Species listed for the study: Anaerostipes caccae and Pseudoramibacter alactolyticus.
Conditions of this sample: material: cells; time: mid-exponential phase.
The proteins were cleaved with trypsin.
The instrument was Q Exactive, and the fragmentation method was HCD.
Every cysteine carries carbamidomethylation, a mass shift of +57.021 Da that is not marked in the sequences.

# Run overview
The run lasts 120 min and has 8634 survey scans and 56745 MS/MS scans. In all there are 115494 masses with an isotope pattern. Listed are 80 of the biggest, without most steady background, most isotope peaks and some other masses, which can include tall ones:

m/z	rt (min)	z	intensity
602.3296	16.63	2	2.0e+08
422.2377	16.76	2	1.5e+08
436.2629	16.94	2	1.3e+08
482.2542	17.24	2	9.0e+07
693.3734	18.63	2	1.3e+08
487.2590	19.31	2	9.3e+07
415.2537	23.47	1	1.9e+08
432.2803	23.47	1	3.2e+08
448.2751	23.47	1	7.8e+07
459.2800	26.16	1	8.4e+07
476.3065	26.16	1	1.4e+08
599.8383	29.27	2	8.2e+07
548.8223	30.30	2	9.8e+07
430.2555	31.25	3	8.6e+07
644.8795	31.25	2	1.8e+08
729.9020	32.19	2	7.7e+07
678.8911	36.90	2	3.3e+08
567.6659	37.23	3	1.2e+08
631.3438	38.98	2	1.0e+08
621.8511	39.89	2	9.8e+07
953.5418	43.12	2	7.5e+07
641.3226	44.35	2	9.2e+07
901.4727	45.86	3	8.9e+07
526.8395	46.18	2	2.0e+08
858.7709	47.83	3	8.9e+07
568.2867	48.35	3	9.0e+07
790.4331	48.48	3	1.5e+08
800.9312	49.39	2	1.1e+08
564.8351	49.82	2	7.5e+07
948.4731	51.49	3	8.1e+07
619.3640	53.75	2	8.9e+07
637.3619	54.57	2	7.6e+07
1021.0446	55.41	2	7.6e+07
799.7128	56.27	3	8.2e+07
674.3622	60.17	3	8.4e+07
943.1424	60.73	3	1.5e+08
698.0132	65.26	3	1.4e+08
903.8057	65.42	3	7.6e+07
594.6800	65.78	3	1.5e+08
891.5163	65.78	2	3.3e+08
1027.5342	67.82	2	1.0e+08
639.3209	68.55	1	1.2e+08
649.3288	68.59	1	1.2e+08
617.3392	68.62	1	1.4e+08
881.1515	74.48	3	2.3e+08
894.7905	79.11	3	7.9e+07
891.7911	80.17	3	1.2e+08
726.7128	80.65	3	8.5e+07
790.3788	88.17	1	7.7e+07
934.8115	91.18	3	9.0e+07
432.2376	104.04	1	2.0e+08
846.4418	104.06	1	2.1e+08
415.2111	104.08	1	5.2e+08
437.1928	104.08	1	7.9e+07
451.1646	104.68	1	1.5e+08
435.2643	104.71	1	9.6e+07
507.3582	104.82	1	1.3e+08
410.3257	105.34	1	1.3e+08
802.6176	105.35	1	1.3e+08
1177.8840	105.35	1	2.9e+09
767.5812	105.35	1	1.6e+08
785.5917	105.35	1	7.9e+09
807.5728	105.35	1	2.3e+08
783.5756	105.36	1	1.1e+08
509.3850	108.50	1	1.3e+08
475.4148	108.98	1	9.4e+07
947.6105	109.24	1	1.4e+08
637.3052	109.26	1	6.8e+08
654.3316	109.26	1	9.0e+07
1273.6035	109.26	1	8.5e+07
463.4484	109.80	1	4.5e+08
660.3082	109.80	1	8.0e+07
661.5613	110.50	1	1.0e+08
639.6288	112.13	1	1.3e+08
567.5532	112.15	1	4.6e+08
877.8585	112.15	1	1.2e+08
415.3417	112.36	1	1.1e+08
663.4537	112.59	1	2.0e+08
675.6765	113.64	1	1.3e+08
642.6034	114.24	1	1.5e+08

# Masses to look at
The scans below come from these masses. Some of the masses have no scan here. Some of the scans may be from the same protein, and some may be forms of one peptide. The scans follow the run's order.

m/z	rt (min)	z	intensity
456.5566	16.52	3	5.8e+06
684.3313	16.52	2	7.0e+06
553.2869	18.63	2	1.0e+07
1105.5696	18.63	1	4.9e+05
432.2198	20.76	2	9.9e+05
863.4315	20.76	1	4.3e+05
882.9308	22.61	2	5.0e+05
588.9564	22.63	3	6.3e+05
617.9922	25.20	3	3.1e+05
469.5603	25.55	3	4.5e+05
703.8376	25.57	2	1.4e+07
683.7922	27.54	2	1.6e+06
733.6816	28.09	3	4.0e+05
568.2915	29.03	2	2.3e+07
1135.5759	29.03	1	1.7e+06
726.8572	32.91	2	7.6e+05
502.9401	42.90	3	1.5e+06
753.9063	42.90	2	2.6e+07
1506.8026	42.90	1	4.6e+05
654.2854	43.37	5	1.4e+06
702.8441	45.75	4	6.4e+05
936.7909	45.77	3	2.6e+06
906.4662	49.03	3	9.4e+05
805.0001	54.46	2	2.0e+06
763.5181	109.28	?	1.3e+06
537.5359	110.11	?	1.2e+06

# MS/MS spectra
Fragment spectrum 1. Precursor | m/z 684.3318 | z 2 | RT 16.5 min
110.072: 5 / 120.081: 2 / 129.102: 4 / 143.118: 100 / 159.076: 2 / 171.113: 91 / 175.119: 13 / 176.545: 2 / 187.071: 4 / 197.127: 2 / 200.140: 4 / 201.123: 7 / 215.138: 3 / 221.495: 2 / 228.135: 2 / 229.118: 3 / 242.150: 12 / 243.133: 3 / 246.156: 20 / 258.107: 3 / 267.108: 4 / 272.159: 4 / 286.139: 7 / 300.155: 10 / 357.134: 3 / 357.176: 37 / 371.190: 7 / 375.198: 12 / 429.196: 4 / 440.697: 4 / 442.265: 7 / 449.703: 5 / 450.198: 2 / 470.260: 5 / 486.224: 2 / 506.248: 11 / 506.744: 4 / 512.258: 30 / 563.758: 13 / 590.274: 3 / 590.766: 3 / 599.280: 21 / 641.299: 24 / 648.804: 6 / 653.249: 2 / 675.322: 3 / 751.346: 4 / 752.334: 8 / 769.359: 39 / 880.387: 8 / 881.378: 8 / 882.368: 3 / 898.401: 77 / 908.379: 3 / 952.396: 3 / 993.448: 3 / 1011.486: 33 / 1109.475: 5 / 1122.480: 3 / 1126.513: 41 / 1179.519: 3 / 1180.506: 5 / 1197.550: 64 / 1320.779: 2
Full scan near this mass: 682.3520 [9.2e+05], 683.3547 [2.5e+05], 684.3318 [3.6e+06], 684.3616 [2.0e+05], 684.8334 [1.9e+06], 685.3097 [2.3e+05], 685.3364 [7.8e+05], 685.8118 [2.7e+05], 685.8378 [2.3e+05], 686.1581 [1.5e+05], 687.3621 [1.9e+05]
Interpretation: AVADIEQEHEAR (prob. 99%)
Source protein: Rubrerythrin (HMP0721_1894, E6MIQ9)
Fragment matches:
110.072: 5 "H immonium" / 120.081: 2 "unknown" / 129.102: 4 "unknown" / 143.118: 100 "a(2)" / 159.076: 2 "AD-CO internal" / 171.113: 91 "b(2)" / 175.119: 13 "y(1)" / 176.545: 2 "unknown" / 187.071: 4 "AD internal" / 197.127: 2 "unknown" / 200.140: 4 "unknown" / 201.123: 7 "DI-CO internal" / 215.138: 3 "IE-CO internal" / 221.495: 2 "unknown" / 228.135: 2 "unknown" / 229.118: 3 "DI internal" / 242.150: 12 "b(3)" / 243.133: 3 "IE internal" / 246.156: 20 "y(2)" / 258.107: 3 "EQ internal" / 267.108: 4 "EH internal" / 272.159: 4 "unknown" / 286.139: 7 "VAD internal" / 300.155: 10 "ADI internal" / 357.134: 3 "unknown" / 357.176: 37 "b(4)" / 371.190: 7 "IEQ internal" / 375.198: 12 "y(3)" / 429.196: 4 "ADIE internal" / 440.697: 4 "y(7)-H2O²⁺" / 442.265: 7 "a(5)" / 449.703: 5 "y(7)²⁺" / 450.198: 2 "unknown" / 470.260: 5 "b(5)" / 486.224: 2 "unknown" / 506.248: 11 "y(8)²⁺" / 506.744: 4 "unknown" / 512.258: 30 "y(4)" / 563.758: 13 "y(9)²⁺" / 590.274: 3 "y(10)-H2O²⁺" / 590.766: 3 "y(10)-NH3²⁺" / 599.280: 21 "y(10)²⁺" / 641.299: 24 "y(5)" / 648.804: 6 "unknown" / 653.249: 2 "unknown" / 675.322: 3 "precursor-H2O²⁺" / 751.346: 4 "y(6)-H2O" / 752.334: 8 "y(6)-NH3" / 769.359: 39 "y(6)" / 880.387: 8 "y(7)-H2O" / 881.378: 8 "y(7)-NH3" / 882.368: 3 "unknown" / 898.401: 77 "y(7)" / 908.379: 3 "unknown" / 952.396: 3 "unknown" / 993.448: 3 "unknown" / 1011.486: 33 "y(8)" / 1109.475: 5 "unknown" / 1122.480: 3 "unknown" / 1126.513: 41 "y(9)" / 1179.519: 3 "unknown" / 1180.506: 5 "unknown" / 1197.550: 64 "y(10)" / 1320.779: 2 "unknown"

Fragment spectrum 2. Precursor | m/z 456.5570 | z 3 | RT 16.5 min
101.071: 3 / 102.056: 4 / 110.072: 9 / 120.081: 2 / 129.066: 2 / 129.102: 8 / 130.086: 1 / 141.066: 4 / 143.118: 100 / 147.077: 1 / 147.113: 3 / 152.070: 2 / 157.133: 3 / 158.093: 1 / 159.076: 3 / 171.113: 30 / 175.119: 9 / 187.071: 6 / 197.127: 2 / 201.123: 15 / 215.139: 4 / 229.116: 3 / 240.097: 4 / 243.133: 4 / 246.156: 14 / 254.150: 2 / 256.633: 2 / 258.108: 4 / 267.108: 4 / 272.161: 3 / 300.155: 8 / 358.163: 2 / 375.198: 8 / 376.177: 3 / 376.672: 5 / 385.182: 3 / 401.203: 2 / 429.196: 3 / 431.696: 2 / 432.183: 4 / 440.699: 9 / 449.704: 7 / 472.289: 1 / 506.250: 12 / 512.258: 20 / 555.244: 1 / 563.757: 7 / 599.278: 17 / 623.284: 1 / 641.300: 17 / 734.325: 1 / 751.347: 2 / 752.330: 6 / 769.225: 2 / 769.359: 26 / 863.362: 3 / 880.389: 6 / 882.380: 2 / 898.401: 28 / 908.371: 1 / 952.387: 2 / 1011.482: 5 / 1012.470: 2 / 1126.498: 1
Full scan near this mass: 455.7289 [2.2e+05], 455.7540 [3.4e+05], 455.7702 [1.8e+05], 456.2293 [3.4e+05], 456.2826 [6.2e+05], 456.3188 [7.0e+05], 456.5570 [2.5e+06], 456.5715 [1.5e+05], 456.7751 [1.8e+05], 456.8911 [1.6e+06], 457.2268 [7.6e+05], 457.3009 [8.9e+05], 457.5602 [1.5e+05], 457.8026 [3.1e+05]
Same neutral mass as scan 1, in a different charge state and at about the same time. Shared peaks include scan 1's y(5), y(6), y(7), y(7)²⁺, y(8), y(8)²⁺, y(9)²⁺ and y(10)²⁺.
Interpretation: AVADIEQEHEAR (prob. 99%)
Source protein: Rubrerythrin (HMP0721_1894, E6MIQ9)
Fragment matches:
101.071: 3 "Q immonium" / 102.056: 4 "E immonium" / 110.072: 9 "H immonium" / 120.081: 2 "unknown" / 129.066: 2 "unknown" / 129.102: 8 "unknown" / 130.086: 1 "unknown" / 141.066: 4 "unknown" / 143.118: 100 "a(2)" / 147.077: 1 "unknown" / 147.113: 3 "unknown" / 152.070: 2 "unknown" / 157.133: 3 "unknown" / 158.093: 1 "y(1)-NH3" / 159.076: 3 "AD-CO internal" / 171.113: 30 "b(2)" / 175.119: 9 "y(1)" / 187.071: 6 "AD internal" / 197.127: 2 "unknown" / 201.123: 15 "DI-CO internal" / 215.139: 4 "IE-CO internal" / 229.116: 3 "DI internal" / 240.097: 4 "EQ-H2O internal" / 243.133: 4 "IE internal" / 246.156: 14 "y(2)" / 254.150: 2 "unknown" / 256.633: 2 "y(4)²⁺" / 258.108: 4 "EQ internal" / 267.108: 4 "EH internal" / 272.161: 3 "unknown" / 300.155: 8 "ADI internal" / 358.163: 2 "DIE internal" / 375.198: 8 "y(3)" / 376.177: 3 "y(6)-H2O²⁺" / 376.672: 5 "y(6)-NH3²⁺" / 385.182: 3 "y(6)²⁺" / 401.203: 2 "unknown" / 429.196: 3 "ADIE internal" / 431.696: 2 "unknown" / 432.183: 4 "unknown" / 440.699: 9 "y(7)-H2O²⁺" / 449.704: 7 "y(7)²⁺" / 472.289: 1 "unknown" / 506.250: 12 "y(8)²⁺" / 512.258: 20 "y(4)" / 555.244: 1 "y(9)-NH3²⁺" / 563.757: 7 "y(9)²⁺" / 599.278: 17 "y(10)²⁺" / 623.284: 1 "y(5)-H2O" / 641.300: 17 "y(5)" / 734.325: 1 "unknown" / 751.347: 2 "y(6)-H2O" / 752.330: 6 "y(6)-NH3" / 769.225: 2 "unknown" / 769.359: 26 "y(6)" / 863.362: 3 "unknown" / 880.389: 6 "y(7)-H2O" / 882.380: 2 "unknown" / 898.401: 28 "y(7)" / 908.371: 1 "unknown" / 952.387: 2 "unknown" / 1011.482: 5 "y(8)" / 1012.470: 2 "unknown" / 1126.498: 1 "unknown"

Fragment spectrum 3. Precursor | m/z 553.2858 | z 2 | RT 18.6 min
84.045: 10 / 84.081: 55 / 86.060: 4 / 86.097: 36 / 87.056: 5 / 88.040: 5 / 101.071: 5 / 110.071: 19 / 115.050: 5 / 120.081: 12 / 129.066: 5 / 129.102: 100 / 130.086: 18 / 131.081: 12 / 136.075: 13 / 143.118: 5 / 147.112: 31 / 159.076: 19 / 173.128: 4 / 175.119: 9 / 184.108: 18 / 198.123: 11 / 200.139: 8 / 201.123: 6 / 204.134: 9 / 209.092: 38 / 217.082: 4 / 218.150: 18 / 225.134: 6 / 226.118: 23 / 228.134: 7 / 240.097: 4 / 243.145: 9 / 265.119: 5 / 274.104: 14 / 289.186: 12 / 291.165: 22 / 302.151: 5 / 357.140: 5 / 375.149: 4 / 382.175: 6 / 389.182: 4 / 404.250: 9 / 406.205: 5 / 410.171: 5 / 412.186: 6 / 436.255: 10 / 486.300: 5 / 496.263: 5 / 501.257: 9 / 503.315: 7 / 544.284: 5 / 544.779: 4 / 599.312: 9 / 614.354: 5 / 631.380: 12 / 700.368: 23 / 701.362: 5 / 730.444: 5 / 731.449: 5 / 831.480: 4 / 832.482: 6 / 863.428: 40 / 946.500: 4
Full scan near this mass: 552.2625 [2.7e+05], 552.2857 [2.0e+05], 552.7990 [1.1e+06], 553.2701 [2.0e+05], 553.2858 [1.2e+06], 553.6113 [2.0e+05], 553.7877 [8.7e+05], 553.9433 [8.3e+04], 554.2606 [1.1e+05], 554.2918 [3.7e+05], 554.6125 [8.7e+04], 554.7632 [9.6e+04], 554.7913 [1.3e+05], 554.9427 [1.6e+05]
Interpretation: NKYTYFAAK (prob. 99%)
Source protein: Rubrerythrin (HMP0721_1894, E6MIQ9)
Fragment matches:
84.045: 10 "unknown" / 84.081: 55 "K-NH3 immonium" / 86.060: 4 "unknown" / 86.097: 36 "unknown" / 87.056: 5 "a(1)" / 88.040: 5 "unknown" / 101.071: 5 "unknown" / 110.071: 19 "unknown" / 115.050: 5 "unknown" / 120.081: 12 "F immonium" / 129.066: 5 "unknown" / 129.102: 100 "y(1)-H2O" / 130.086: 18 "y(1)-NH3" / 131.081: 12 "unknown" / 136.075: 13 "Y immonium" / 143.118: 5 "unknown" / 147.112: 31 "y(1)" / 159.076: 19 "unknown" / 173.128: 4 "unknown" / 175.119: 9 "unknown" / 184.108: 18 "unknown" / 198.123: 11 "unknown" / 200.139: 8 "y(2)-H2O" / 201.123: 6 "y(2)-NH3" / 204.134: 9 "unknown" / 209.092: 38 "unknown" / 217.082: 4 "unknown" / 218.150: 18 "y(2)" / 225.134: 6 "b(2)-H2O" / 226.118: 23 "b(2)-NH3" / 228.134: 7 "unknown" / 240.097: 4 "unknown" / 243.145: 9 "b(2)" / 265.119: 5 "unknown" / 274.104: 14 "unknown" / 289.186: 12 "y(3)" / 291.165: 22 "unknown" / 302.151: 5 "unknown" / 357.140: 5 "unknown" / 375.149: 4 "unknown" / 382.175: 6 "YFA internal" / 389.182: 4 "b(3)-NH3" / 404.250: 9 "unknown" / 406.205: 5 "b(3)" / 410.171: 5 "unknown" / 412.186: 6 "TYF internal" / 436.255: 10 "y(4)" / 486.300: 5 "unknown" / 496.263: 5 "y(8)²⁺" / 501.257: 9 "unknown" / 503.315: 7 "unknown" / 544.284: 5 "precursor-H2O²⁺" / 544.779: 4 "precursor-NH3²⁺" / 599.312: 9 "y(5)" / 614.354: 5 "unknown" / 631.380: 12 "unknown" / 700.368: 23 "y(6)" / 701.362: 5 "unknown" / 730.444: 5 "unknown" / 731.449: 5 "unknown" / 831.480: 4 "unknown" / 832.482: 6 "unknown" / 863.428: 40 "y(7)" / 946.500: 4 "unknown"

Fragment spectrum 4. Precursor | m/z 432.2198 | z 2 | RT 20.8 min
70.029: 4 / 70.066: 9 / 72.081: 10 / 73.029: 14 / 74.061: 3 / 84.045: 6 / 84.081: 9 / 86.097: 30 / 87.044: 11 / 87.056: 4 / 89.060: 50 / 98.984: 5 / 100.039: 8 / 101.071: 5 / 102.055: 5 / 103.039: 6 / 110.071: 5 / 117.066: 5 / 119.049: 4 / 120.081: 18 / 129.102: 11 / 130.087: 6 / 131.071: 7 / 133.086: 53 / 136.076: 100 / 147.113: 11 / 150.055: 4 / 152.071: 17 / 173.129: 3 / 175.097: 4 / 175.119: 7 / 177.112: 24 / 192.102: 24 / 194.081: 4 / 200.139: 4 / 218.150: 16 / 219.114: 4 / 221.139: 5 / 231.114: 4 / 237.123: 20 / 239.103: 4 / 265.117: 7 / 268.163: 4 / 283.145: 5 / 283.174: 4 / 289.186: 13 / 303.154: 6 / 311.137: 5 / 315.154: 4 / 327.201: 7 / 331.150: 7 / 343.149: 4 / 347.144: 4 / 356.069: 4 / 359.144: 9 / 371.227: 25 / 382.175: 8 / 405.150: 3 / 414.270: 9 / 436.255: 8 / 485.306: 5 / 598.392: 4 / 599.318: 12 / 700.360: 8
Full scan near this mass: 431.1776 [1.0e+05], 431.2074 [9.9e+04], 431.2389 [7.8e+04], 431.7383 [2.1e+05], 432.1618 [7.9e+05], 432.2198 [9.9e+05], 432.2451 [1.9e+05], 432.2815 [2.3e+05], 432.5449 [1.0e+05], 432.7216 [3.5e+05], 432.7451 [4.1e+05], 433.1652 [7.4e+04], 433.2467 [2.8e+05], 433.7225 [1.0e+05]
Relative to scan 3, the neutral mass is about 242.13 Da lighter. Recurring here: that scan's y(1), y(2), y(3), y(4), y(5) and y(6).
Interpretation: YTYFAAK (prob. 99%)
Source protein: Rubrerythrin (HMP0721_1894, E6MIQ9)
Fragment matches:
70.029: 4 "unknown" / 70.066: 9 "unknown" / 72.081: 10 "unknown" / 73.029: 14 "unknown" / 74.061: 3 "T immonium" / 84.045: 6 "unknown" / 84.081: 9 "K-NH3 immonium" / 86.097: 30 "unknown" / 87.044: 11 "unknown" / 87.056: 4 "unknown" / 89.060: 50 "unknown" / 98.984: 5 "unknown" / 100.039: 8 "unknown" / 101.071: 5 "unknown" / 102.055: 5 "unknown" / 103.039: 6 "unknown" / 110.071: 5 "unknown" / 117.066: 5 "unknown" / 119.049: 4 "unknown" / 120.081: 18 "F immonium" / 129.102: 11 "y(1)-H2O" / 130.087: 6 "y(1)-NH3" / 131.071: 7 "unknown" / 133.086: 53 "unknown" / 136.076: 100 "Y immonium" / 147.113: 11 "y(1)" / 150.055: 4 "unknown" / 152.071: 17 "unknown" / 173.129: 3 "unknown" / 175.097: 4 "unknown" / 175.119: 7 "unknown" / 177.112: 24 "unknown" / 192.102: 24 "unknown" / 194.081: 4 "unknown" / 200.139: 4 "y(2)-H2O" / 218.150: 16 "y(2)" / 219.114: 4 "unknown" / 221.139: 5 "unknown" / 231.114: 4 "unknown" / 237.123: 20 "a(2)" / 239.103: 4 "unknown" / 265.117: 7 "b(2)" / 268.163: 4 "unknown" / 283.145: 5 "unknown" / 283.174: 4 "unknown" / 289.186: 13 "y(3)" / 303.154: 6 "unknown" / 311.137: 5 "unknown" / 315.154: 4 "unknown" / 327.201: 7 "unknown" / 331.150: 7 "unknown" / 343.149: 4 "unknown" / 347.144: 4 "unknown" / 356.069: 4 "unknown" / 359.144: 9 "unknown" / 371.227: 25 "unknown" / 382.175: 8 "YFA internal" / 405.150: 3 "unknown" / 414.270: 9 "unknown" / 436.255: 8 "y(4)" / 485.306: 5 "unknown" / 598.392: 4 "unknown" / 599.318: 12 "y(5)" / 700.360: 8 "y(6)"

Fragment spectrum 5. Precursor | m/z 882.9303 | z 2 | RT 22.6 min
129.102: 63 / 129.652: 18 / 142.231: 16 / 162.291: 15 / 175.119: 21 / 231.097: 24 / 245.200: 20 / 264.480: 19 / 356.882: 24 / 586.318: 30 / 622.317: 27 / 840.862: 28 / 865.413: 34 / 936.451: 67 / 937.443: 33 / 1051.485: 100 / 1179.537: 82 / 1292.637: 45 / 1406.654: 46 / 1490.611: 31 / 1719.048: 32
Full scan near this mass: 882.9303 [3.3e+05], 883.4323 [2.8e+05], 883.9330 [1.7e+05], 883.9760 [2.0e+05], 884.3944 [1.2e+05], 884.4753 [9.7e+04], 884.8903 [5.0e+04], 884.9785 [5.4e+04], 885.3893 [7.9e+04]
Interpretation: TEKNLQDAFAGESQAR (prob. 99%)
Source protein: Rubrerythrin (HMP0721_1894, E6MIQ9)
Fragment matches:
129.102: 63 "unknown" / 129.652: 18 "unknown" / 142.231: 16 "unknown" / 162.291: 15 "unknown" / 175.119: 21 "y(1)" / 231.097: 24 "b(2)" / 245.200: 20 "unknown" / 264.480: 19 "unknown" / 356.882: 24 "unknown" / 586.318: 30 "b(5)" / 622.317: 27 "unknown" / 840.862: 28 "unknown" / 865.413: 34 "y(8)" / 936.451: 67 "y(9)" / 937.443: 33 "unknown" / 1051.485: 100 "y(10)" / 1179.537: 82 "y(11)" / 1292.637: 45 "unknown" / 1406.654: 46 "y(13)" / 1490.611: 31 "unknown" / 1719.048: 32 "unknown"

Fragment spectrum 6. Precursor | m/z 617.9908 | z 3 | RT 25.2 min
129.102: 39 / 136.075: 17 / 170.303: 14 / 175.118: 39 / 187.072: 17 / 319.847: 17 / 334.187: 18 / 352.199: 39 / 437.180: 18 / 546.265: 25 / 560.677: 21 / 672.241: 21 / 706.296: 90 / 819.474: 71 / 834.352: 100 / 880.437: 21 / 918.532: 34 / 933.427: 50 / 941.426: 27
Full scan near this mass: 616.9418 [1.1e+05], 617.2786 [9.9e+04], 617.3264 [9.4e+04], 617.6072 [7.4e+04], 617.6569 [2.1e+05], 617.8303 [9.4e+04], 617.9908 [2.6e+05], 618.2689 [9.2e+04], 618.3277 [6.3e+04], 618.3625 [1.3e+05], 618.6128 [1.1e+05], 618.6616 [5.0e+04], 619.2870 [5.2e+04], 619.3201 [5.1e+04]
Interpretation: ITHLPTGVVVQCQNER as its M+1 isotope (prob. 90%)
Source protein: Peptide chain release factor 2 (prfB, E6MGH2)
Fragment matches:
129.102: 39 "unknown" / 136.075: 17 "unknown" / 170.303: 14 "unknown" / 175.118: 39 "y(1)" / 187.072: 17 "unknown" / 319.847: 17 "unknown" / 334.187: 18 "b(3)-H2O" / 352.199: 39 "b(3)" / 437.180: 18 "unknown" / 546.265: 25 "y(4)" / 560.677: 21 "unknown" / 672.241: 21 "unknown" / 706.296: 90 "y(5)" / 819.474: 71 "b(8)" / 834.352: 100 "y(6)" / 880.437: 21 "unknown" / 918.532: 34 "b(9)" / 933.427: 50 "y(7)" / 941.426: 27 "unknown"

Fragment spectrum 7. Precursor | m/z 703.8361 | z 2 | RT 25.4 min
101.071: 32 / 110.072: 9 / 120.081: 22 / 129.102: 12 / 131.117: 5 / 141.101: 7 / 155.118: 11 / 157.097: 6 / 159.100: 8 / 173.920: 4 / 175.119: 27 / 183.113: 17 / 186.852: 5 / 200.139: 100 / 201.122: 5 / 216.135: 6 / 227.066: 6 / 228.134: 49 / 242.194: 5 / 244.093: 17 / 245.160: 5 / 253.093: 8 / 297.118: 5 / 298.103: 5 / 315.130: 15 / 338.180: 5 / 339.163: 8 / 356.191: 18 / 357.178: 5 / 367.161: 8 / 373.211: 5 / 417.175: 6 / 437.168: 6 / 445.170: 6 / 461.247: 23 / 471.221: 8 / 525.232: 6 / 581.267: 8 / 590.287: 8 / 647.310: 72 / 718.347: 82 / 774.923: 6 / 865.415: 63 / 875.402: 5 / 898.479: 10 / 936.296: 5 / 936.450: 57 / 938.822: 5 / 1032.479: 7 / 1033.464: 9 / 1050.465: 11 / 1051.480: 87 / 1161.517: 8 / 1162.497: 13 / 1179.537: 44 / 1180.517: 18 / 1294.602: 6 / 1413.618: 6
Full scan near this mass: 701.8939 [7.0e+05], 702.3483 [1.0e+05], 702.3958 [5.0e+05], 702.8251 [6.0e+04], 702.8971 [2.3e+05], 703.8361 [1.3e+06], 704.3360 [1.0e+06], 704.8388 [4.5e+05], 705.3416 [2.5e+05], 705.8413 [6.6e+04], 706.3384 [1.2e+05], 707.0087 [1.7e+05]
Compared with scan 5, the neutral mass is about 358.19 Da lighter. Recurring here: scan 5's y(1), y(8), y(9), y(10) and y(11). Moved by the same mass: scan 5's b(5) to 228.134 (b(2) here).
Interpretation: NLQDAFAGESQAR (prob. 99%)
Source protein: Rubrerythrin (HMP0721_1894, E6MIQ9)
Fragment matches:
101.071: 32 "Q immonium" / 110.072: 9 "unknown" / 120.081: 22 "F immonium" / 129.102: 12 "unknown" / 131.117: 5 "unknown" / 141.101: 7 "unknown" / 155.118: 11 "unknown" / 157.097: 6 "unknown" / 159.100: 8 "unknown" / 173.920: 4 "unknown" / 175.119: 27 "y(1)" / 183.113: 17 "unknown" / 186.852: 5 "unknown" / 200.139: 100 "a(2)" / 201.122: 5 "unknown" / 216.135: 6 "unknown" / 227.066: 6 "unknown" / 228.134: 49 "b(2)" / 242.194: 5 "unknown" / 244.093: 17 "QD internal" / 245.160: 5 "unknown" / 253.093: 8 "unknown" / 297.118: 5 "unknown" / 298.103: 5 "unknown" / 315.130: 15 "QDA internal" / 338.180: 5 "b(3)-H2O" / 339.163: 8 "b(3)-NH3" / 356.191: 18 "b(3)" / 357.178: 5 "LQD internal" / 367.161: 8 "unknown" / 373.211: 5 "unknown" / 417.175: 6 "unknown" / 437.168: 6 "unknown" / 445.170: 6 "unknown" / 461.247: 23 "y(4)" / 471.221: 8 "b(4)" / 525.232: 6 "b(5)-NH3" / 581.267: 8 "y(11)-H2O²⁺" / 590.287: 8 "y(5)" / 647.310: 72 "y(6)" / 718.347: 82 "y(7)" / 774.923: 6 "unknown" / 865.415: 63 "y(8)" / 875.402: 5 "unknown" / 898.479: 10 "unknown" / 936.296: 5 "unknown" / 936.450: 57 "y(9)" / 938.822: 5 "unknown" / 1032.479: 7 "unknown" / 1033.464: 9 "b(10)" / 1050.465: 11 "unknown" / 1051.480: 87 "y(10)" / 1161.517: 8 "b(11)" / 1162.497: 13 "unknown" / 1179.537: 44 "y(11)" / 1180.517: 18 "unknown" / 1294.602: 6 "unknown" / 1413.618: 6 "unknown"

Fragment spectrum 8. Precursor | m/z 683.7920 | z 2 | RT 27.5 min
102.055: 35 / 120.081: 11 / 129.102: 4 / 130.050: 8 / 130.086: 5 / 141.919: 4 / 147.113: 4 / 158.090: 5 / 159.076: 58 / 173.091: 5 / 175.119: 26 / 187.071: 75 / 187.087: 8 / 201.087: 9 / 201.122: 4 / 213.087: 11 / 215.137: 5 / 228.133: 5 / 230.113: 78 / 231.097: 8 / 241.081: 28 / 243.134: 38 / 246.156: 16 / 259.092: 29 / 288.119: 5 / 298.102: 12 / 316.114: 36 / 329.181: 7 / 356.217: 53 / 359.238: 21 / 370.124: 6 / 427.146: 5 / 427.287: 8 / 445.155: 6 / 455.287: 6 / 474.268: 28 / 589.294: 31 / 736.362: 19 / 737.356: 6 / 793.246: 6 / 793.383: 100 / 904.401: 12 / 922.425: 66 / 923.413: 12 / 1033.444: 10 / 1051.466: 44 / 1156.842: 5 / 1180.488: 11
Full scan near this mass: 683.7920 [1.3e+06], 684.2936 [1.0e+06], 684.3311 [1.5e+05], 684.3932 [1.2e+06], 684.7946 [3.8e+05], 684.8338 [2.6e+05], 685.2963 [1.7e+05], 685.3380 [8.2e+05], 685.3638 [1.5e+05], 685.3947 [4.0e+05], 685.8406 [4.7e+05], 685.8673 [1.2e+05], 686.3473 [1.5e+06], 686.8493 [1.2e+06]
Interpretation: DAEEEGFDDIAR (prob. 99%)
Source protein: Rubrerythrin (HMP0721_1894, E6MIQ9)
Fragment matches:
102.055: 35 "E immonium" / 120.081: 11 "F immonium" / 129.102: 4 "unknown" / 130.050: 8 "unknown" / 130.086: 5 "unknown" / 141.919: 4 "unknown" / 147.113: 4 "unknown" / 158.090: 5 "y(1)-NH3" / 159.076: 58 "a(2)" / 173.091: 5 "AE-CO internal" / 175.119: 26 "y(1)" / 187.071: 75 "b(2)" / 187.087: 8 "unknown" / 201.087: 9 "AE internal" / 201.122: 4 "unknown" / 213.087: 11 "unknown" / 215.137: 5 "unknown" / 228.133: 5 "unknown" / 230.113: 78 "unknown" / 231.097: 8 "EE-CO internal" / 241.081: 28 "EE-H2O internal" / 243.134: 38 "unknown" / 246.156: 16 "y(2)" / 259.092: 29 "EE internal" / 288.119: 5 "a(3)" / 298.102: 12 "b(3)-H2O" / 316.114: 36 "b(3)" / 329.181: 7 "unknown" / 356.217: 53 "unknown" / 359.238: 21 "y(3)" / 370.124: 6 "unknown" / 427.146: 5 "b(4)-H2O" / 427.287: 8 "unknown" / 445.155: 6 "b(4)" / 455.287: 6 "unknown" / 474.268: 28 "y(4)" / 589.294: 31 "y(5)" / 736.362: 19 "y(6)" / 737.356: 6 "unknown" / 793.246: 6 "unknown" / 793.383: 100 "y(7)" / 904.401: 12 "unknown" / 922.425: 66 "y(8)" / 923.413: 12 "unknown" / 1033.444: 10 "unknown" / 1051.466: 44 "y(9)" / 1156.842: 5 "unknown" / 1180.488: 11 "unknown"

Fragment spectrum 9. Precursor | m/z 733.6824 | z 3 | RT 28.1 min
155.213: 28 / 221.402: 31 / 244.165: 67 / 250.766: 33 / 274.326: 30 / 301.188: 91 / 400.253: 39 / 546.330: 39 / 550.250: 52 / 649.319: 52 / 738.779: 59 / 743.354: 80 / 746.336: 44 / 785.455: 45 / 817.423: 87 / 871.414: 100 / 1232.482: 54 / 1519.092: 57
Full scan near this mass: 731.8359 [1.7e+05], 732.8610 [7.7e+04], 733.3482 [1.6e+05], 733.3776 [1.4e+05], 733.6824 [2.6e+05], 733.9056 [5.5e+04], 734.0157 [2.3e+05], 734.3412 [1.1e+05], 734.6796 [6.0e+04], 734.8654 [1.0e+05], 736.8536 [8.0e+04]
Interpretation: DGDRIWQCSNCGHIVVGPK as its M+1 isotope (prob. 90%)
Source protein: Rubrerythrin (HMP0721_1894, E6MIQ9)
Fragment matches:
155.213: 28 "unknown" / 221.402: 31 "unknown" / 244.165: 67 "y(2)" / 250.766: 33 "unknown" / 274.326: 30 "unknown" / 301.188: 91 "y(3)" / 400.253: 39 "y(4)" / 546.330: 39 "unknown" / 550.250: 52 "unknown" / 649.319: 52 "unknown" / 738.779: 59 "unknown" / 743.354: 80 "b(6)" / 746.336: 44 "unknown" / 785.455: 45 "unknown" / 817.423: 87 "unknown" / 871.414: 100 "b(7)" / 1232.482: 54 "unknown" / 1519.092: 57 "unknown"

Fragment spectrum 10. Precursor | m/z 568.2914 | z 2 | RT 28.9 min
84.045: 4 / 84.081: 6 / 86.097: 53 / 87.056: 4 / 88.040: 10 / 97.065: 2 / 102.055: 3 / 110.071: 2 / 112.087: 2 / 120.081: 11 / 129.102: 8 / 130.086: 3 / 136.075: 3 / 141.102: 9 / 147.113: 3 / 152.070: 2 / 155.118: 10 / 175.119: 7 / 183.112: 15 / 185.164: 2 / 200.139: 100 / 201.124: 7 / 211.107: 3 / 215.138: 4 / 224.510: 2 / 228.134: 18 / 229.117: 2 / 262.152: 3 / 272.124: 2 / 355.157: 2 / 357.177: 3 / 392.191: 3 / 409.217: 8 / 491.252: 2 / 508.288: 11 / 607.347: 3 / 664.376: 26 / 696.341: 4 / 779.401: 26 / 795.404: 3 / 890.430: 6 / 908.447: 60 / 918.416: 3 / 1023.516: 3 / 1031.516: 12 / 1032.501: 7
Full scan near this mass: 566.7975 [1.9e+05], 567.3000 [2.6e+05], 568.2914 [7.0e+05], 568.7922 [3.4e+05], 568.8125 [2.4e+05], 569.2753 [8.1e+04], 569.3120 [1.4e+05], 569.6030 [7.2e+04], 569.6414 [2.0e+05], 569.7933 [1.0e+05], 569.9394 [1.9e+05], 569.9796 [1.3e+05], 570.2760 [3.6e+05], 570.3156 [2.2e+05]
Interpretation: NIEDGVVFSR (prob. 99%)
Source protein: Rubrerythrin (HMP0721_1894, E6MIQ9)
Fragment matches:
84.045: 4 "E-H2O immonium" / 84.081: 6 "unknown" / 86.097: 53 "L/I immonium" / 87.056: 4 "a(1)" / 88.040: 10 "D immonium" / 97.065: 2 "unknown" / 102.055: 3 "E immonium" / 110.071: 2 "unknown" / 112.087: 2 "R-NH3 immonium" / 120.081: 11 "F immonium" / 129.102: 8 "unknown" / 130.086: 3 "unknown" / 136.075: 3 "unknown" / 141.102: 9 "unknown" / 147.113: 3 "unknown" / 152.070: 2 "unknown" / 155.118: 10 "unknown" / 175.119: 7 "y(1)" / 183.112: 15 "unknown" / 185.164: 2 "unknown" / 200.139: 100 "a(2)" / 201.124: 7 "unknown" / 211.107: 3 "b(2)-NH3" / 215.138: 4 "unknown" / 224.510: 2 "unknown" / 228.134: 18 "b(2)" / 229.117: 2 "unknown" / 262.152: 3 "y(2)" / 272.124: 2 "DGV internal" / 355.157: 2 "unknown" / 357.177: 3 "b(3)" / 392.191: 3 "y(3)-NH3" / 409.217: 8 "y(3)" / 491.252: 2 "unknown" / 508.288: 11 "y(4)" / 607.347: 3 "y(5)" / 664.376: 26 "y(6)" / 696.341: 4 "unknown" / 779.401: 26 "y(7)" / 795.404: 3 "unknown" / 890.430: 6 "y(8)-H2O" / 908.447: 60 "y(8)" / 918.416: 3 "unknown" / 1023.516: 3 "unknown" / 1031.516: 12 "unknown" / 1032.501: 7 "unknown"

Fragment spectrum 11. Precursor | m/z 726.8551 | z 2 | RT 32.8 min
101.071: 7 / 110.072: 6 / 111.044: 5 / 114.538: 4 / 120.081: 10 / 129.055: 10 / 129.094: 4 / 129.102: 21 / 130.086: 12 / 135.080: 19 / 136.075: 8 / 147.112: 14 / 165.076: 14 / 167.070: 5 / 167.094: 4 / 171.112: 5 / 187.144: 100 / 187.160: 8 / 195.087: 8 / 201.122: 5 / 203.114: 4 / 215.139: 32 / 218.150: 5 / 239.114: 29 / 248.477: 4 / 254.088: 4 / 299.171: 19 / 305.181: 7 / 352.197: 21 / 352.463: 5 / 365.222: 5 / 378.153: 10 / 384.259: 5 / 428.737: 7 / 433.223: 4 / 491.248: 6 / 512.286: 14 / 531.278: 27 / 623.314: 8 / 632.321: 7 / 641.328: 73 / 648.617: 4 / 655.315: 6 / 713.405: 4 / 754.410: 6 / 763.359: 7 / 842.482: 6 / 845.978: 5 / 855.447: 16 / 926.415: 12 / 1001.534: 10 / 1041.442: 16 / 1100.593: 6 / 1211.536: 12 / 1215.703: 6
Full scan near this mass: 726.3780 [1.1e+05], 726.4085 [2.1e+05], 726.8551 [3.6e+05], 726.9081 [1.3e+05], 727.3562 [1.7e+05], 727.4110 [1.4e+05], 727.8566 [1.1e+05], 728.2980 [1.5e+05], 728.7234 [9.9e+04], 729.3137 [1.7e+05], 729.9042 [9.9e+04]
Interpretation: GAIGIDYMTPETGK (prob. 99%)
Source protein: DUF3862 domain-containing protein (HMP0721_0826, E6MFR5)
Fragment matches:
101.071: 7 "a(2)" / 110.072: 6 "unknown" / 111.044: 5 "unknown" / 114.538: 4 "unknown" / 120.081: 10 "unknown" / 129.055: 10 "unknown" / 129.094: 4 "unknown" / 129.102: 21 "y(1)-H2O" / 130.086: 12 "y(1)-NH3" / 135.080: 19 "unknown" / 136.075: 8 "Y immonium" / 147.112: 14 "y(1)" / 165.076: 14 "unknown" / 167.070: 5 "unknown" / 167.094: 4 "unknown" / 171.112: 5 "unknown" / 187.144: 100 "unknown" / 187.160: 8 "unknown" / 195.087: 8 "unknown" / 201.122: 5 "unknown" / 203.114: 4 "unknown" / 215.139: 32 "unknown" / 218.150: 5 "unknown" / 239.114: 29 "unknown" / 248.477: 4 "unknown" / 254.088: 4 "unknown" / 299.171: 19 "b(4)" / 305.181: 7 "y(3)" / 352.197: 21 "unknown" / 352.463: 5 "unknown" / 365.222: 5 "unknown" / 378.153: 10 "unknown" / 384.259: 5 "unknown" / 428.737: 7 "unknown" / 433.223: 4 "unknown" / 491.248: 6 "unknown" / 512.286: 14 "unknown" / 531.278: 27 "y(5)" / 623.314: 8 "unknown" / 632.321: 7 "y(6)" / 641.328: 73 "unknown" / 648.617: 4 "unknown" / 655.315: 6 "unknown" / 713.405: 4 "unknown" / 754.410: 6 "unknown" / 763.359: 7 "y(7)" / 842.482: 6 "unknown" / 845.978: 5 "unknown" / 855.447: 16 "unknown" / 926.415: 12 "y(8)" / 1001.534: 10 "unknown" / 1041.442: 16 "y(9)" / 1100.593: 6 "unknown" / 1211.536: 12 "y(11)" / 1215.703: 6 "unknown"

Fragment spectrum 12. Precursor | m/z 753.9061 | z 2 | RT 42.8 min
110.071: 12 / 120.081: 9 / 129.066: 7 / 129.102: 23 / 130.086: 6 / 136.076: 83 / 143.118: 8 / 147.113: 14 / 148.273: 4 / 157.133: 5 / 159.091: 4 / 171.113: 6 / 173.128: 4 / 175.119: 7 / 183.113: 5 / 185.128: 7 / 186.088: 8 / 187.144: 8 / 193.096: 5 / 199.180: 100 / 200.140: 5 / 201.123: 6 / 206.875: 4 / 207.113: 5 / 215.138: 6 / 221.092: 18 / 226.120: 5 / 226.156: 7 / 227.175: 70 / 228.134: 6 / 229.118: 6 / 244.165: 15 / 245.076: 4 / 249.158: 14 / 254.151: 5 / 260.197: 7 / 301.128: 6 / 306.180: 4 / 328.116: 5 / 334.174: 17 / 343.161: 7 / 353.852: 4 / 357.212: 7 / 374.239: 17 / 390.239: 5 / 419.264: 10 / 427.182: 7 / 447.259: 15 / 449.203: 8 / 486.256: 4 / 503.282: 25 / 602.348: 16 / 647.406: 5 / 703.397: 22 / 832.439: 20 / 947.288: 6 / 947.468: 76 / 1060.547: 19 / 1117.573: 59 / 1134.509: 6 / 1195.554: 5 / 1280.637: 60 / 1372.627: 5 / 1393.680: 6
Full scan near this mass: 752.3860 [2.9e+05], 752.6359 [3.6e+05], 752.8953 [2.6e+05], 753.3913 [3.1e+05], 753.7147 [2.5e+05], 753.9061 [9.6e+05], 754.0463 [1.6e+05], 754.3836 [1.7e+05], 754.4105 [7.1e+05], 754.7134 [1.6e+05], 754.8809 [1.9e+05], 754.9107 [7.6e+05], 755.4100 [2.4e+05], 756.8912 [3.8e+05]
Interpretation: ILYGIDETVENLK (prob. 99%)
Source protein: Rubrerythrin (HMP0721_1894, E6MIQ9)
Fragment matches:
110.071: 12 "unknown" / 120.081: 9 "unknown" / 129.066: 7 "unknown" / 129.102: 23 "y(1)-H2O" / 130.086: 6 "y(1)-NH3" / 136.076: 83 "Y immonium" / 143.118: 8 "GI-CO internal" / 147.113: 14 "y(1)" / 148.273: 4 "unknown" / 157.133: 5 "unknown" / 159.091: 4 "unknown" / 171.113: 6 "GI internal" / 173.128: 4 "TV-CO internal" / 175.119: 7 "unknown" / 183.113: 5 "TV-H2O internal" / 185.128: 7 "unknown" / 186.088: 8 "unknown" / 187.144: 8 "unknown" / 193.096: 5 "YG-CO internal" / 199.180: 100 "a(2)" / 200.140: 5 "NL-CO internal" / 201.123: 6 "TV internal" / 206.875: 4 "unknown" / 207.113: 5 "unknown" / 215.138: 6 "unknown" / 221.092: 18 "YG internal" / 226.120: 5 "unknown" / 226.156: 7 "unknown" / 227.175: 70 "b(2)" / 228.134: 6 "NL internal" / 229.118: 6 "ID internal" / 244.165: 15 "unknown" / 245.076: 4 "DE internal" / 249.158: 14 "unknown" / 254.151: 5 "unknown" / 260.197: 7 "y(2)" / 301.128: 6 "unknown" / 306.180: 4 "unknown" / 328.116: 5 "unknown" / 334.174: 17 "LYG internal" / 343.161: 7 "VEN internal" / 353.852: 4 "unknown" / 357.212: 7 "y(3)-NH3" / 374.239: 17 "y(3)" / 390.239: 5 "b(3)" / 419.264: 10 "a(4)" / 427.182: 7 "unknown" / 447.259: 15 "b(4)" / 449.203: 8 "YGID internal" / 486.256: 4 "y(4)-NH3" / 503.282: 25 "y(4)" / 602.348: 16 "y(5)" / 647.406: 5 "unknown" / 703.397: 22 "y(6)" / 832.439: 20 "y(7)" / 947.288: 6 "unknown" / 947.468: 76 "y(8)" / 1060.547: 19 "y(9)" / 1117.573: 59 "y(10)" / 1134.509: 6 "unknown" / 1195.554: 5 "unknown" / 1280.637: 60 "y(11)" / 1372.627: 5 "unknown" / 1393.680: 6 "unknown"

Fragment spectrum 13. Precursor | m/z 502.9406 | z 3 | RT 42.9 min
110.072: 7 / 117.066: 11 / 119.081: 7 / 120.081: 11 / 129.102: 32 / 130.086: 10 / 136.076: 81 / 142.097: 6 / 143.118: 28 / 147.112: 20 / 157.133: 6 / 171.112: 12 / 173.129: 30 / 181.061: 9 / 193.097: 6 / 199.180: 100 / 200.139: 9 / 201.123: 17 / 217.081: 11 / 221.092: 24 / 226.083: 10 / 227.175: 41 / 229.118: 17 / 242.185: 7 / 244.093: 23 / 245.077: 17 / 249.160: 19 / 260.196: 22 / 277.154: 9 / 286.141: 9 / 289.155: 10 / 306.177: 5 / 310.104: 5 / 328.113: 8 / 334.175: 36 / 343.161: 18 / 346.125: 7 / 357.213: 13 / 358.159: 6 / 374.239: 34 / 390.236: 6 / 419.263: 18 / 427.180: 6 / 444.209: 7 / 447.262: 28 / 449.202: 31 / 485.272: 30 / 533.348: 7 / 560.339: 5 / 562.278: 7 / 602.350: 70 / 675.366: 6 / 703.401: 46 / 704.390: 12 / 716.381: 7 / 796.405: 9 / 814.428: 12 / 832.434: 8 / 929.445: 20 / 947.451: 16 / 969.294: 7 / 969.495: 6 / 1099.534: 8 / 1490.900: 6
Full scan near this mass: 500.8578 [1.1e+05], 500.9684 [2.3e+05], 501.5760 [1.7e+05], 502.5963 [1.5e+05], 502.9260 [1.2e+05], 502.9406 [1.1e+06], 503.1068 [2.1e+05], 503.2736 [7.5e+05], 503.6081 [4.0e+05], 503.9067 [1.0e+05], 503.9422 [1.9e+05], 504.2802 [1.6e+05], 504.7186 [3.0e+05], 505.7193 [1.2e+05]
The same neutral mass as scan 12, at another charge and at about the same time. Shared peaks include scan 12's b(4), y(1), y(2), y(3), y(5), y(6), y(7) and y(8).
Interpretation: ILYGIDETVENLK (prob. 99%)
Source protein: Rubrerythrin (HMP0721_1894, E6MIQ9)
Fragment matches:
110.072: 7 "unknown" / 117.066: 11 "unknown" / 119.081: 7 "unknown" / 120.081: 11 "unknown" / 129.102: 32 "y(1)-H2O" / 130.086: 10 "y(1)-NH3" / 136.076: 81 "Y immonium" / 142.097: 6 "unknown" / 143.118: 28 "GI-CO internal" / 147.112: 20 "y(1)" / 157.133: 6 "unknown" / 171.112: 12 "GI internal" / 173.129: 30 "TV-CO internal" / 181.061: 9 "unknown" / 193.097: 6 "YG-CO internal" / 199.180: 100 "a(2)" / 200.139: 9 "unknown" / 201.123: 17 "TV internal" / 217.081: 11 "DE-CO internal" / 221.092: 24 "YG internal" / 226.083: 10 "EN-H2O internal" / 227.175: 41 "b(2)" / 229.118: 17 "ID internal" / 242.185: 7 "y(2)-H2O" / 244.093: 23 "EN internal" / 245.077: 17 "DE internal" / 249.160: 19 "LY-CO internal" / 260.196: 22 "y(2)" / 277.154: 9 "LY internal" / 286.141: 9 "GID internal" / 289.155: 10 "unknown" / 306.177: 5 "unknown" / 310.104: 5 "unknown" / 328.113: 8 "DET-H2O internal" / 334.175: 36 "LYG internal" / 343.161: 18 "VEN internal" / 346.125: 7 "DET internal" / 357.213: 13 "y(3)-NH3" / 358.159: 6 "IDE internal" / 374.239: 34 "y(3)" / 390.236: 6 "b(3)" / 419.263: 18 "a(4)" / 427.180: 6 "unknown" / 444.209: 7 "TVEN internal" / 447.262: 28 "b(4)" / 449.202: 31 "YGID internal" / 485.272: 30 "y(4)-H2O" / 533.348: 7 "unknown" / 560.339: 5 "b(5)" / 562.278: 7 "unknown" / 602.350: 70 "y(5)" / 675.366: 6 "b(6)" / 703.401: 46 "y(6)" / 704.390: 12 "unknown" / 716.381: 7 "unknown" / 796.405: 9 "unknown" / 814.428: 12 "y(7)-H2O" / 832.434: 8 "y(7)" / 929.445: 20 "y(8)-H2O" / 947.451: 16 "y(8)" / 969.294: 7 "unknown" / 969.495: 6 "unknown" / 1099.534: 8 "unknown" / 1490.900: 6 "unknown"

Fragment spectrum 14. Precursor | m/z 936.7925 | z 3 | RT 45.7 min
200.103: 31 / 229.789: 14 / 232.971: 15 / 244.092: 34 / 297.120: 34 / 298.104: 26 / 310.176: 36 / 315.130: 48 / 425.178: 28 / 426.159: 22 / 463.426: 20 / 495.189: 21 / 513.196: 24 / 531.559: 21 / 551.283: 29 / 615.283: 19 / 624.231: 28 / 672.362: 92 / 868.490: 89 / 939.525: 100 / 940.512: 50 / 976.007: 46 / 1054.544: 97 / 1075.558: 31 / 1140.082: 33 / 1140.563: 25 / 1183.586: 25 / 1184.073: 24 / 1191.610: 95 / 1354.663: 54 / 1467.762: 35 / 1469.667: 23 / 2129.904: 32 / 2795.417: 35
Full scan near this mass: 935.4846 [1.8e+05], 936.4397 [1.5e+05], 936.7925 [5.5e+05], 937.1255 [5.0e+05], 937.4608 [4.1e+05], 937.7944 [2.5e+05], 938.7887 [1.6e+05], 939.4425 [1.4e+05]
Interpretation: QDAQSEAQANLNALYHDAPVPEVTAR (prob. 99%)
Source protein: DUF3862 domain-containing protein (HMP0721_0826, E6MFR5)
Fragment matches:
200.103: 31 "AQ internal" / 229.789: 14 "unknown" / 232.971: 15 "unknown" / 244.092: 34 "b(2)" / 297.120: 34 "b(3)-H2O" / 298.104: 26 "b(3)-NH3" / 310.176: 36 "unknown" / 315.130: 48 "b(3)" / 425.178: 28 "b(4)-H2O" / 426.159: 22 "b(4)-NH3" / 463.426: 20 "unknown" / 495.189: 21 "unknown" / 513.196: 24 "b(5)-NH3" / 531.559: 21 "unknown" / 551.283: 29 "unknown" / 615.283: 19 "unknown" / 624.231: 28 "unknown" / 672.362: 92 "y(6)" / 868.490: 89 "y(8)" / 939.525: 100 "y(9)" / 940.512: 50 "unknown" / 976.007: 46 "y(18)²⁺" / 1054.544: 97 "y(10)" / 1075.558: 31 "y(20)²⁺" / 1140.082: 33 "y(21)²⁺" / 1140.563: 25 "unknown" / 1183.586: 25 "y(22)²⁺" / 1184.073: 24 "unknown" / 1191.610: 95 "y(11)" / 1354.663: 54 "y(12)" / 1467.762: 35 "y(13)" / 1469.667: 23 "unknown" / 2129.904: 32 "unknown" / 2795.417: 35 "unknown"

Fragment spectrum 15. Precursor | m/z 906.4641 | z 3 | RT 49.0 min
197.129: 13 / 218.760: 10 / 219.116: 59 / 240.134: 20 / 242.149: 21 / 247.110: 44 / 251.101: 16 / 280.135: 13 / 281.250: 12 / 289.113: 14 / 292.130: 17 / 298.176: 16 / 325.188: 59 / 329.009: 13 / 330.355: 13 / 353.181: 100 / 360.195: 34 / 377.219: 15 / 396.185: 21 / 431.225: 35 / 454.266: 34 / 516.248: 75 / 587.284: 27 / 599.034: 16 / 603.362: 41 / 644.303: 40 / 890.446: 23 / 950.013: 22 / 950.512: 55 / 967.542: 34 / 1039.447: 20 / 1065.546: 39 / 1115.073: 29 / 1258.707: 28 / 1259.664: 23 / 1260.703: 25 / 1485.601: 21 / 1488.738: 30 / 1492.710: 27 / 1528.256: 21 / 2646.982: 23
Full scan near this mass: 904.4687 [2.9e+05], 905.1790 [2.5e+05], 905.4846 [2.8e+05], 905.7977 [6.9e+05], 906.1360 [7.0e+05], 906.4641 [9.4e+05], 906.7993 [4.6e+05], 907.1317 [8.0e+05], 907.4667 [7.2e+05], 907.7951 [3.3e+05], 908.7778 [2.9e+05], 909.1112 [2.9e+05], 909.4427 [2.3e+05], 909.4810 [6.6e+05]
Interpretation: M(ox)VIQVDDPSLIDDYKHQVAPIFR as its M+2 isotope (prob. 75%); or M(ox)VIQ(deam)VDDPSLIDDYKHQVAPIFR as its M+1 isotope (prob. 15%)
Deamidation and a 13C precursor both add about 1 Da.
Source protein: DUF3862 domain-containing protein (HMP0721_0826, E6MFR5)
Fragment matches (top candidate):
197.129: 13 "unknown" / 218.760: 10 "unknown" / 219.116: 59 "a(2)" / 240.134: 20 "unknown" / 242.149: 21 "unknown" / 247.110: 44 "b(2)" / 251.101: 16 "unknown" / 280.135: 13 "unknown" / 281.250: 12 "unknown" / 289.113: 14 "unknown" / 292.130: 17 "unknown" / 298.176: 16 "PSL internal" / 325.188: 59 "unknown" / 329.009: 13 "unknown" / 330.355: 13 "unknown" / 353.181: 100 "unknown" / 360.195: 34 "b(3)" / 377.219: 15 "unknown" / 396.185: 21 "unknown" / 431.225: 35 "unknown" / 454.266: 34 "unknown" / 516.248: 75 "unknown" / 587.284: 27 "unknown" / 599.034: 16 "unknown" / 603.362: 41 "y(5)" / 644.303: 40 "unknown" / 890.446: 23 "unknown" / 950.013: 22 "y(16)²⁺" / 950.512: 55 "y(8)-NH3" / 967.542: 34 "y(8)" / 1039.447: 20 "unknown" / 1065.546: 39 "unknown" / 1115.073: 29 "unknown" / 1258.707: 28 "y(10)" / 1259.664: 23 "unknown" / 1260.703: 25 "unknown" / 1485.601: 21 "unknown" / 1488.738: 30 "y(12)" / 1492.710: 27 "unknown" / 1528.256: 21 "unknown" / 2646.982: 23 "unknown"

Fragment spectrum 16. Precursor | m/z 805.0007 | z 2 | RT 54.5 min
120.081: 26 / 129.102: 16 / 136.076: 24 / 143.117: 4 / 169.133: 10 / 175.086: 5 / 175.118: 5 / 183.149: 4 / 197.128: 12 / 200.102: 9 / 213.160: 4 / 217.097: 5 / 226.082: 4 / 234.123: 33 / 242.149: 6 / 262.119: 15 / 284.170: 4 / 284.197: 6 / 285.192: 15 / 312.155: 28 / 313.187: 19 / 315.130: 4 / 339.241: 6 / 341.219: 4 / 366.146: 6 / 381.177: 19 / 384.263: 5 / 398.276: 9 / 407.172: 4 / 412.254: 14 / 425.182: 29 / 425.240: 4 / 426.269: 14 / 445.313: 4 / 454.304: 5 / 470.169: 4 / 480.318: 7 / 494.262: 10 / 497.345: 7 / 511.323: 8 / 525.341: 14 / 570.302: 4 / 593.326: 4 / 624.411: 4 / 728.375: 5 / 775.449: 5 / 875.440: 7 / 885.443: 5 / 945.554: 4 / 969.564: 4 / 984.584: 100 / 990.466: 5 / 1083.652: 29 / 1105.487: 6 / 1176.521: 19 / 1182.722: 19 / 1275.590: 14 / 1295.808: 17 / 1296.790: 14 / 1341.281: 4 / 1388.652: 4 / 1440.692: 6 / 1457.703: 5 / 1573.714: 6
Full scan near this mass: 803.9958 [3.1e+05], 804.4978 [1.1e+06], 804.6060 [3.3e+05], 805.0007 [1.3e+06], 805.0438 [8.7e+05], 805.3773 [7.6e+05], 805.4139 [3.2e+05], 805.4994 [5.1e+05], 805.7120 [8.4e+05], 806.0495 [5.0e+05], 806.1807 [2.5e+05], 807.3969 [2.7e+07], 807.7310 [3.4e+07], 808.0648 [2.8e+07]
Interpretation: AAGILVVPVVASATLAR as its M+1 isotope (prob. 90%)
Source protein: Probable nitronate monooxygenase (HMP0721_1675, E6MHX0)
Fragment matches:
120.081: 26 "unknown" / 129.102: 16 "unknown" / 136.076: 24 "unknown" / 143.117: 4 "unknown" / 169.133: 10 "unknown" / 175.086: 5 "unknown" / 175.118: 5 "y(1)" / 183.149: 4 "unknown" / 197.128: 12 "unknown" / 200.102: 9 "b(3)" / 213.160: 4 "unknown" / 217.097: 5 "unknown" / 226.082: 4 "unknown" / 234.123: 33 "unknown" / 242.149: 6 "AGI internal" / 262.119: 15 "unknown" / 284.170: 4 "unknown" / 284.197: 6 "GIL internal" / 285.192: 15 "a(4)" / 312.155: 28 "unknown" / 313.187: 19 "b(4)" / 315.130: 4 "unknown" / 339.241: 6 "unknown" / 341.219: 4 "unknown" / 366.146: 6 "unknown" / 381.177: 19 "unknown" / 384.263: 5 "unknown" / 398.276: 9 "a(5)" / 407.172: 4 "unknown" / 412.254: 14 "unknown" / 425.182: 29 "unknown" / 425.240: 4 "unknown" / 426.269: 14 "b(5)" / 445.313: 4 "unknown" / 454.304: 5 "unknown" / 470.169: 4 "unknown" / 480.318: 7 "unknown" / 494.262: 10 "unknown" / 497.345: 7 "a(6)" / 511.323: 8 "unknown" / 525.341: 14 "b(6)" / 570.302: 4 "unknown" / 593.326: 4 "unknown" / 624.411: 4 "b(7)" / 728.375: 5 "unknown" / 775.449: 5 "unknown" / 875.440: 7 "unknown" / 885.443: 5 "unknown" / 945.554: 4 "unknown" / 969.564: 4 "unknown" / 984.584: 100 "y(10)" / 990.466: 5 "unknown" / 1083.652: 29 "y(11)" / 1105.487: 6 "unknown" / 1176.521: 19 "unknown" / 1182.722: 19 "y(12)" / 1275.590: 14 "unknown" / 1295.808: 17 "y(13)" / 1296.790: 14 "unknown" / 1341.281: 4 "unknown" / 1388.652: 4 "unknown" / 1440.692: 6 "unknown" / 1457.703: 5 "unknown" / 1573.714: 6 "unknown"

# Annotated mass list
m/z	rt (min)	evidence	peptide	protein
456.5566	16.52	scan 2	AVADIEQEHEAR	Rubrerythrin (E6MIQ9)
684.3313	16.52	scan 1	AVADIEQEHEAR	Rubrerythrin (E6MIQ9)
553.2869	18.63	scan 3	NKYTYFAAK	Rubrerythrin (E6MIQ9)
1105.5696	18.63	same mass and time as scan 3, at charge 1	NKYTYFAAK	Rubrerythrin (E6MIQ9)
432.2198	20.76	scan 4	YTYFAAK	Rubrerythrin (E6MIQ9)
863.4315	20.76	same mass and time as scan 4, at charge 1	YTYFAAK	Rubrerythrin (E6MIQ9)
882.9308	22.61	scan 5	TEKNLQDAFAGESQAR	Rubrerythrin (E6MIQ9)
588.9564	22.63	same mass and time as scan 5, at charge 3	TEKNLQDAFAGESQAR	Rubrerythrin (E6MIQ9)
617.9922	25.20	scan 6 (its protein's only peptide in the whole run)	ITHLPTGVVVQCQNER as its M+1 isotope	prfB (rests on one peptide)
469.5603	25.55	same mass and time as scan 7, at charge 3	NLQDAFAGESQAR	Rubrerythrin (E6MIQ9)
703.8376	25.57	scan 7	NLQDAFAGESQAR	Rubrerythrin (E6MIQ9)
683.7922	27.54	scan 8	DAEEEGFDDIAR	Rubrerythrin (E6MIQ9)
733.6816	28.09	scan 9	DGDRIWQCSNCGHIVVGPK as its M+1 isotope	Rubrerythrin (E6MIQ9)
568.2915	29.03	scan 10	NIEDGVVFSR	Rubrerythrin (E6MIQ9)
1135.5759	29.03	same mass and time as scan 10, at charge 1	NIEDGVVFSR	Rubrerythrin (E6MIQ9)
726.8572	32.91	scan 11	GAIGIDYMTPETGK	DUF3862 domain-containing protein (E6MFR5)
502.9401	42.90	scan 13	ILYGIDETVENLK	Rubrerythrin (E6MIQ9)
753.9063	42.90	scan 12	ILYGIDETVENLK	Rubrerythrin (E6MIQ9)
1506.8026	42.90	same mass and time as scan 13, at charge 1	ILYGIDETVENLK	Rubrerythrin (E6MIQ9)
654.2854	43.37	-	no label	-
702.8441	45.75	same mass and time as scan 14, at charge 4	QDAQSEAQANLNALYHDAPVPEVTAR	DUF3862 domain-containing protein (E6MFR5)
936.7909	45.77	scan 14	QDAQSEAQANLNALYHDAPVPEVTAR	DUF3862 domain-containing protein (E6MFR5)
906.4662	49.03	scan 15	M(ox)VIQVDDPSLIDDYKHQVAPIFR as its M+2 isotope (uncertain)	DUF3862 domain-containing protein (E6MFR5)
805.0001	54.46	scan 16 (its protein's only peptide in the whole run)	AAGILVVPVVASATLAR as its M+1 isotope	Probable nitronate monooxygenase (E6MHX0) (rests on one peptide)
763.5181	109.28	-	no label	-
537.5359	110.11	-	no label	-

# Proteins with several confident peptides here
- Scans 1, 2, 3, 4, 5, 7, 8, 9, 10, 12 and 13: 9 peptides of Rubrerythrin (HMP0721_1894, E6MIQ9). These scans cover residues 17-41, 71-83, 103-114, 118-129 and 136-164 of its 186 residues.
- Scans 11, 14 and 15: 3 peptides of DUF3862 domain-containing protein (HMP0721_0826, E6MFR5). These scans cover residues 47-60, 63-85 and 162-187 of its 359 residues.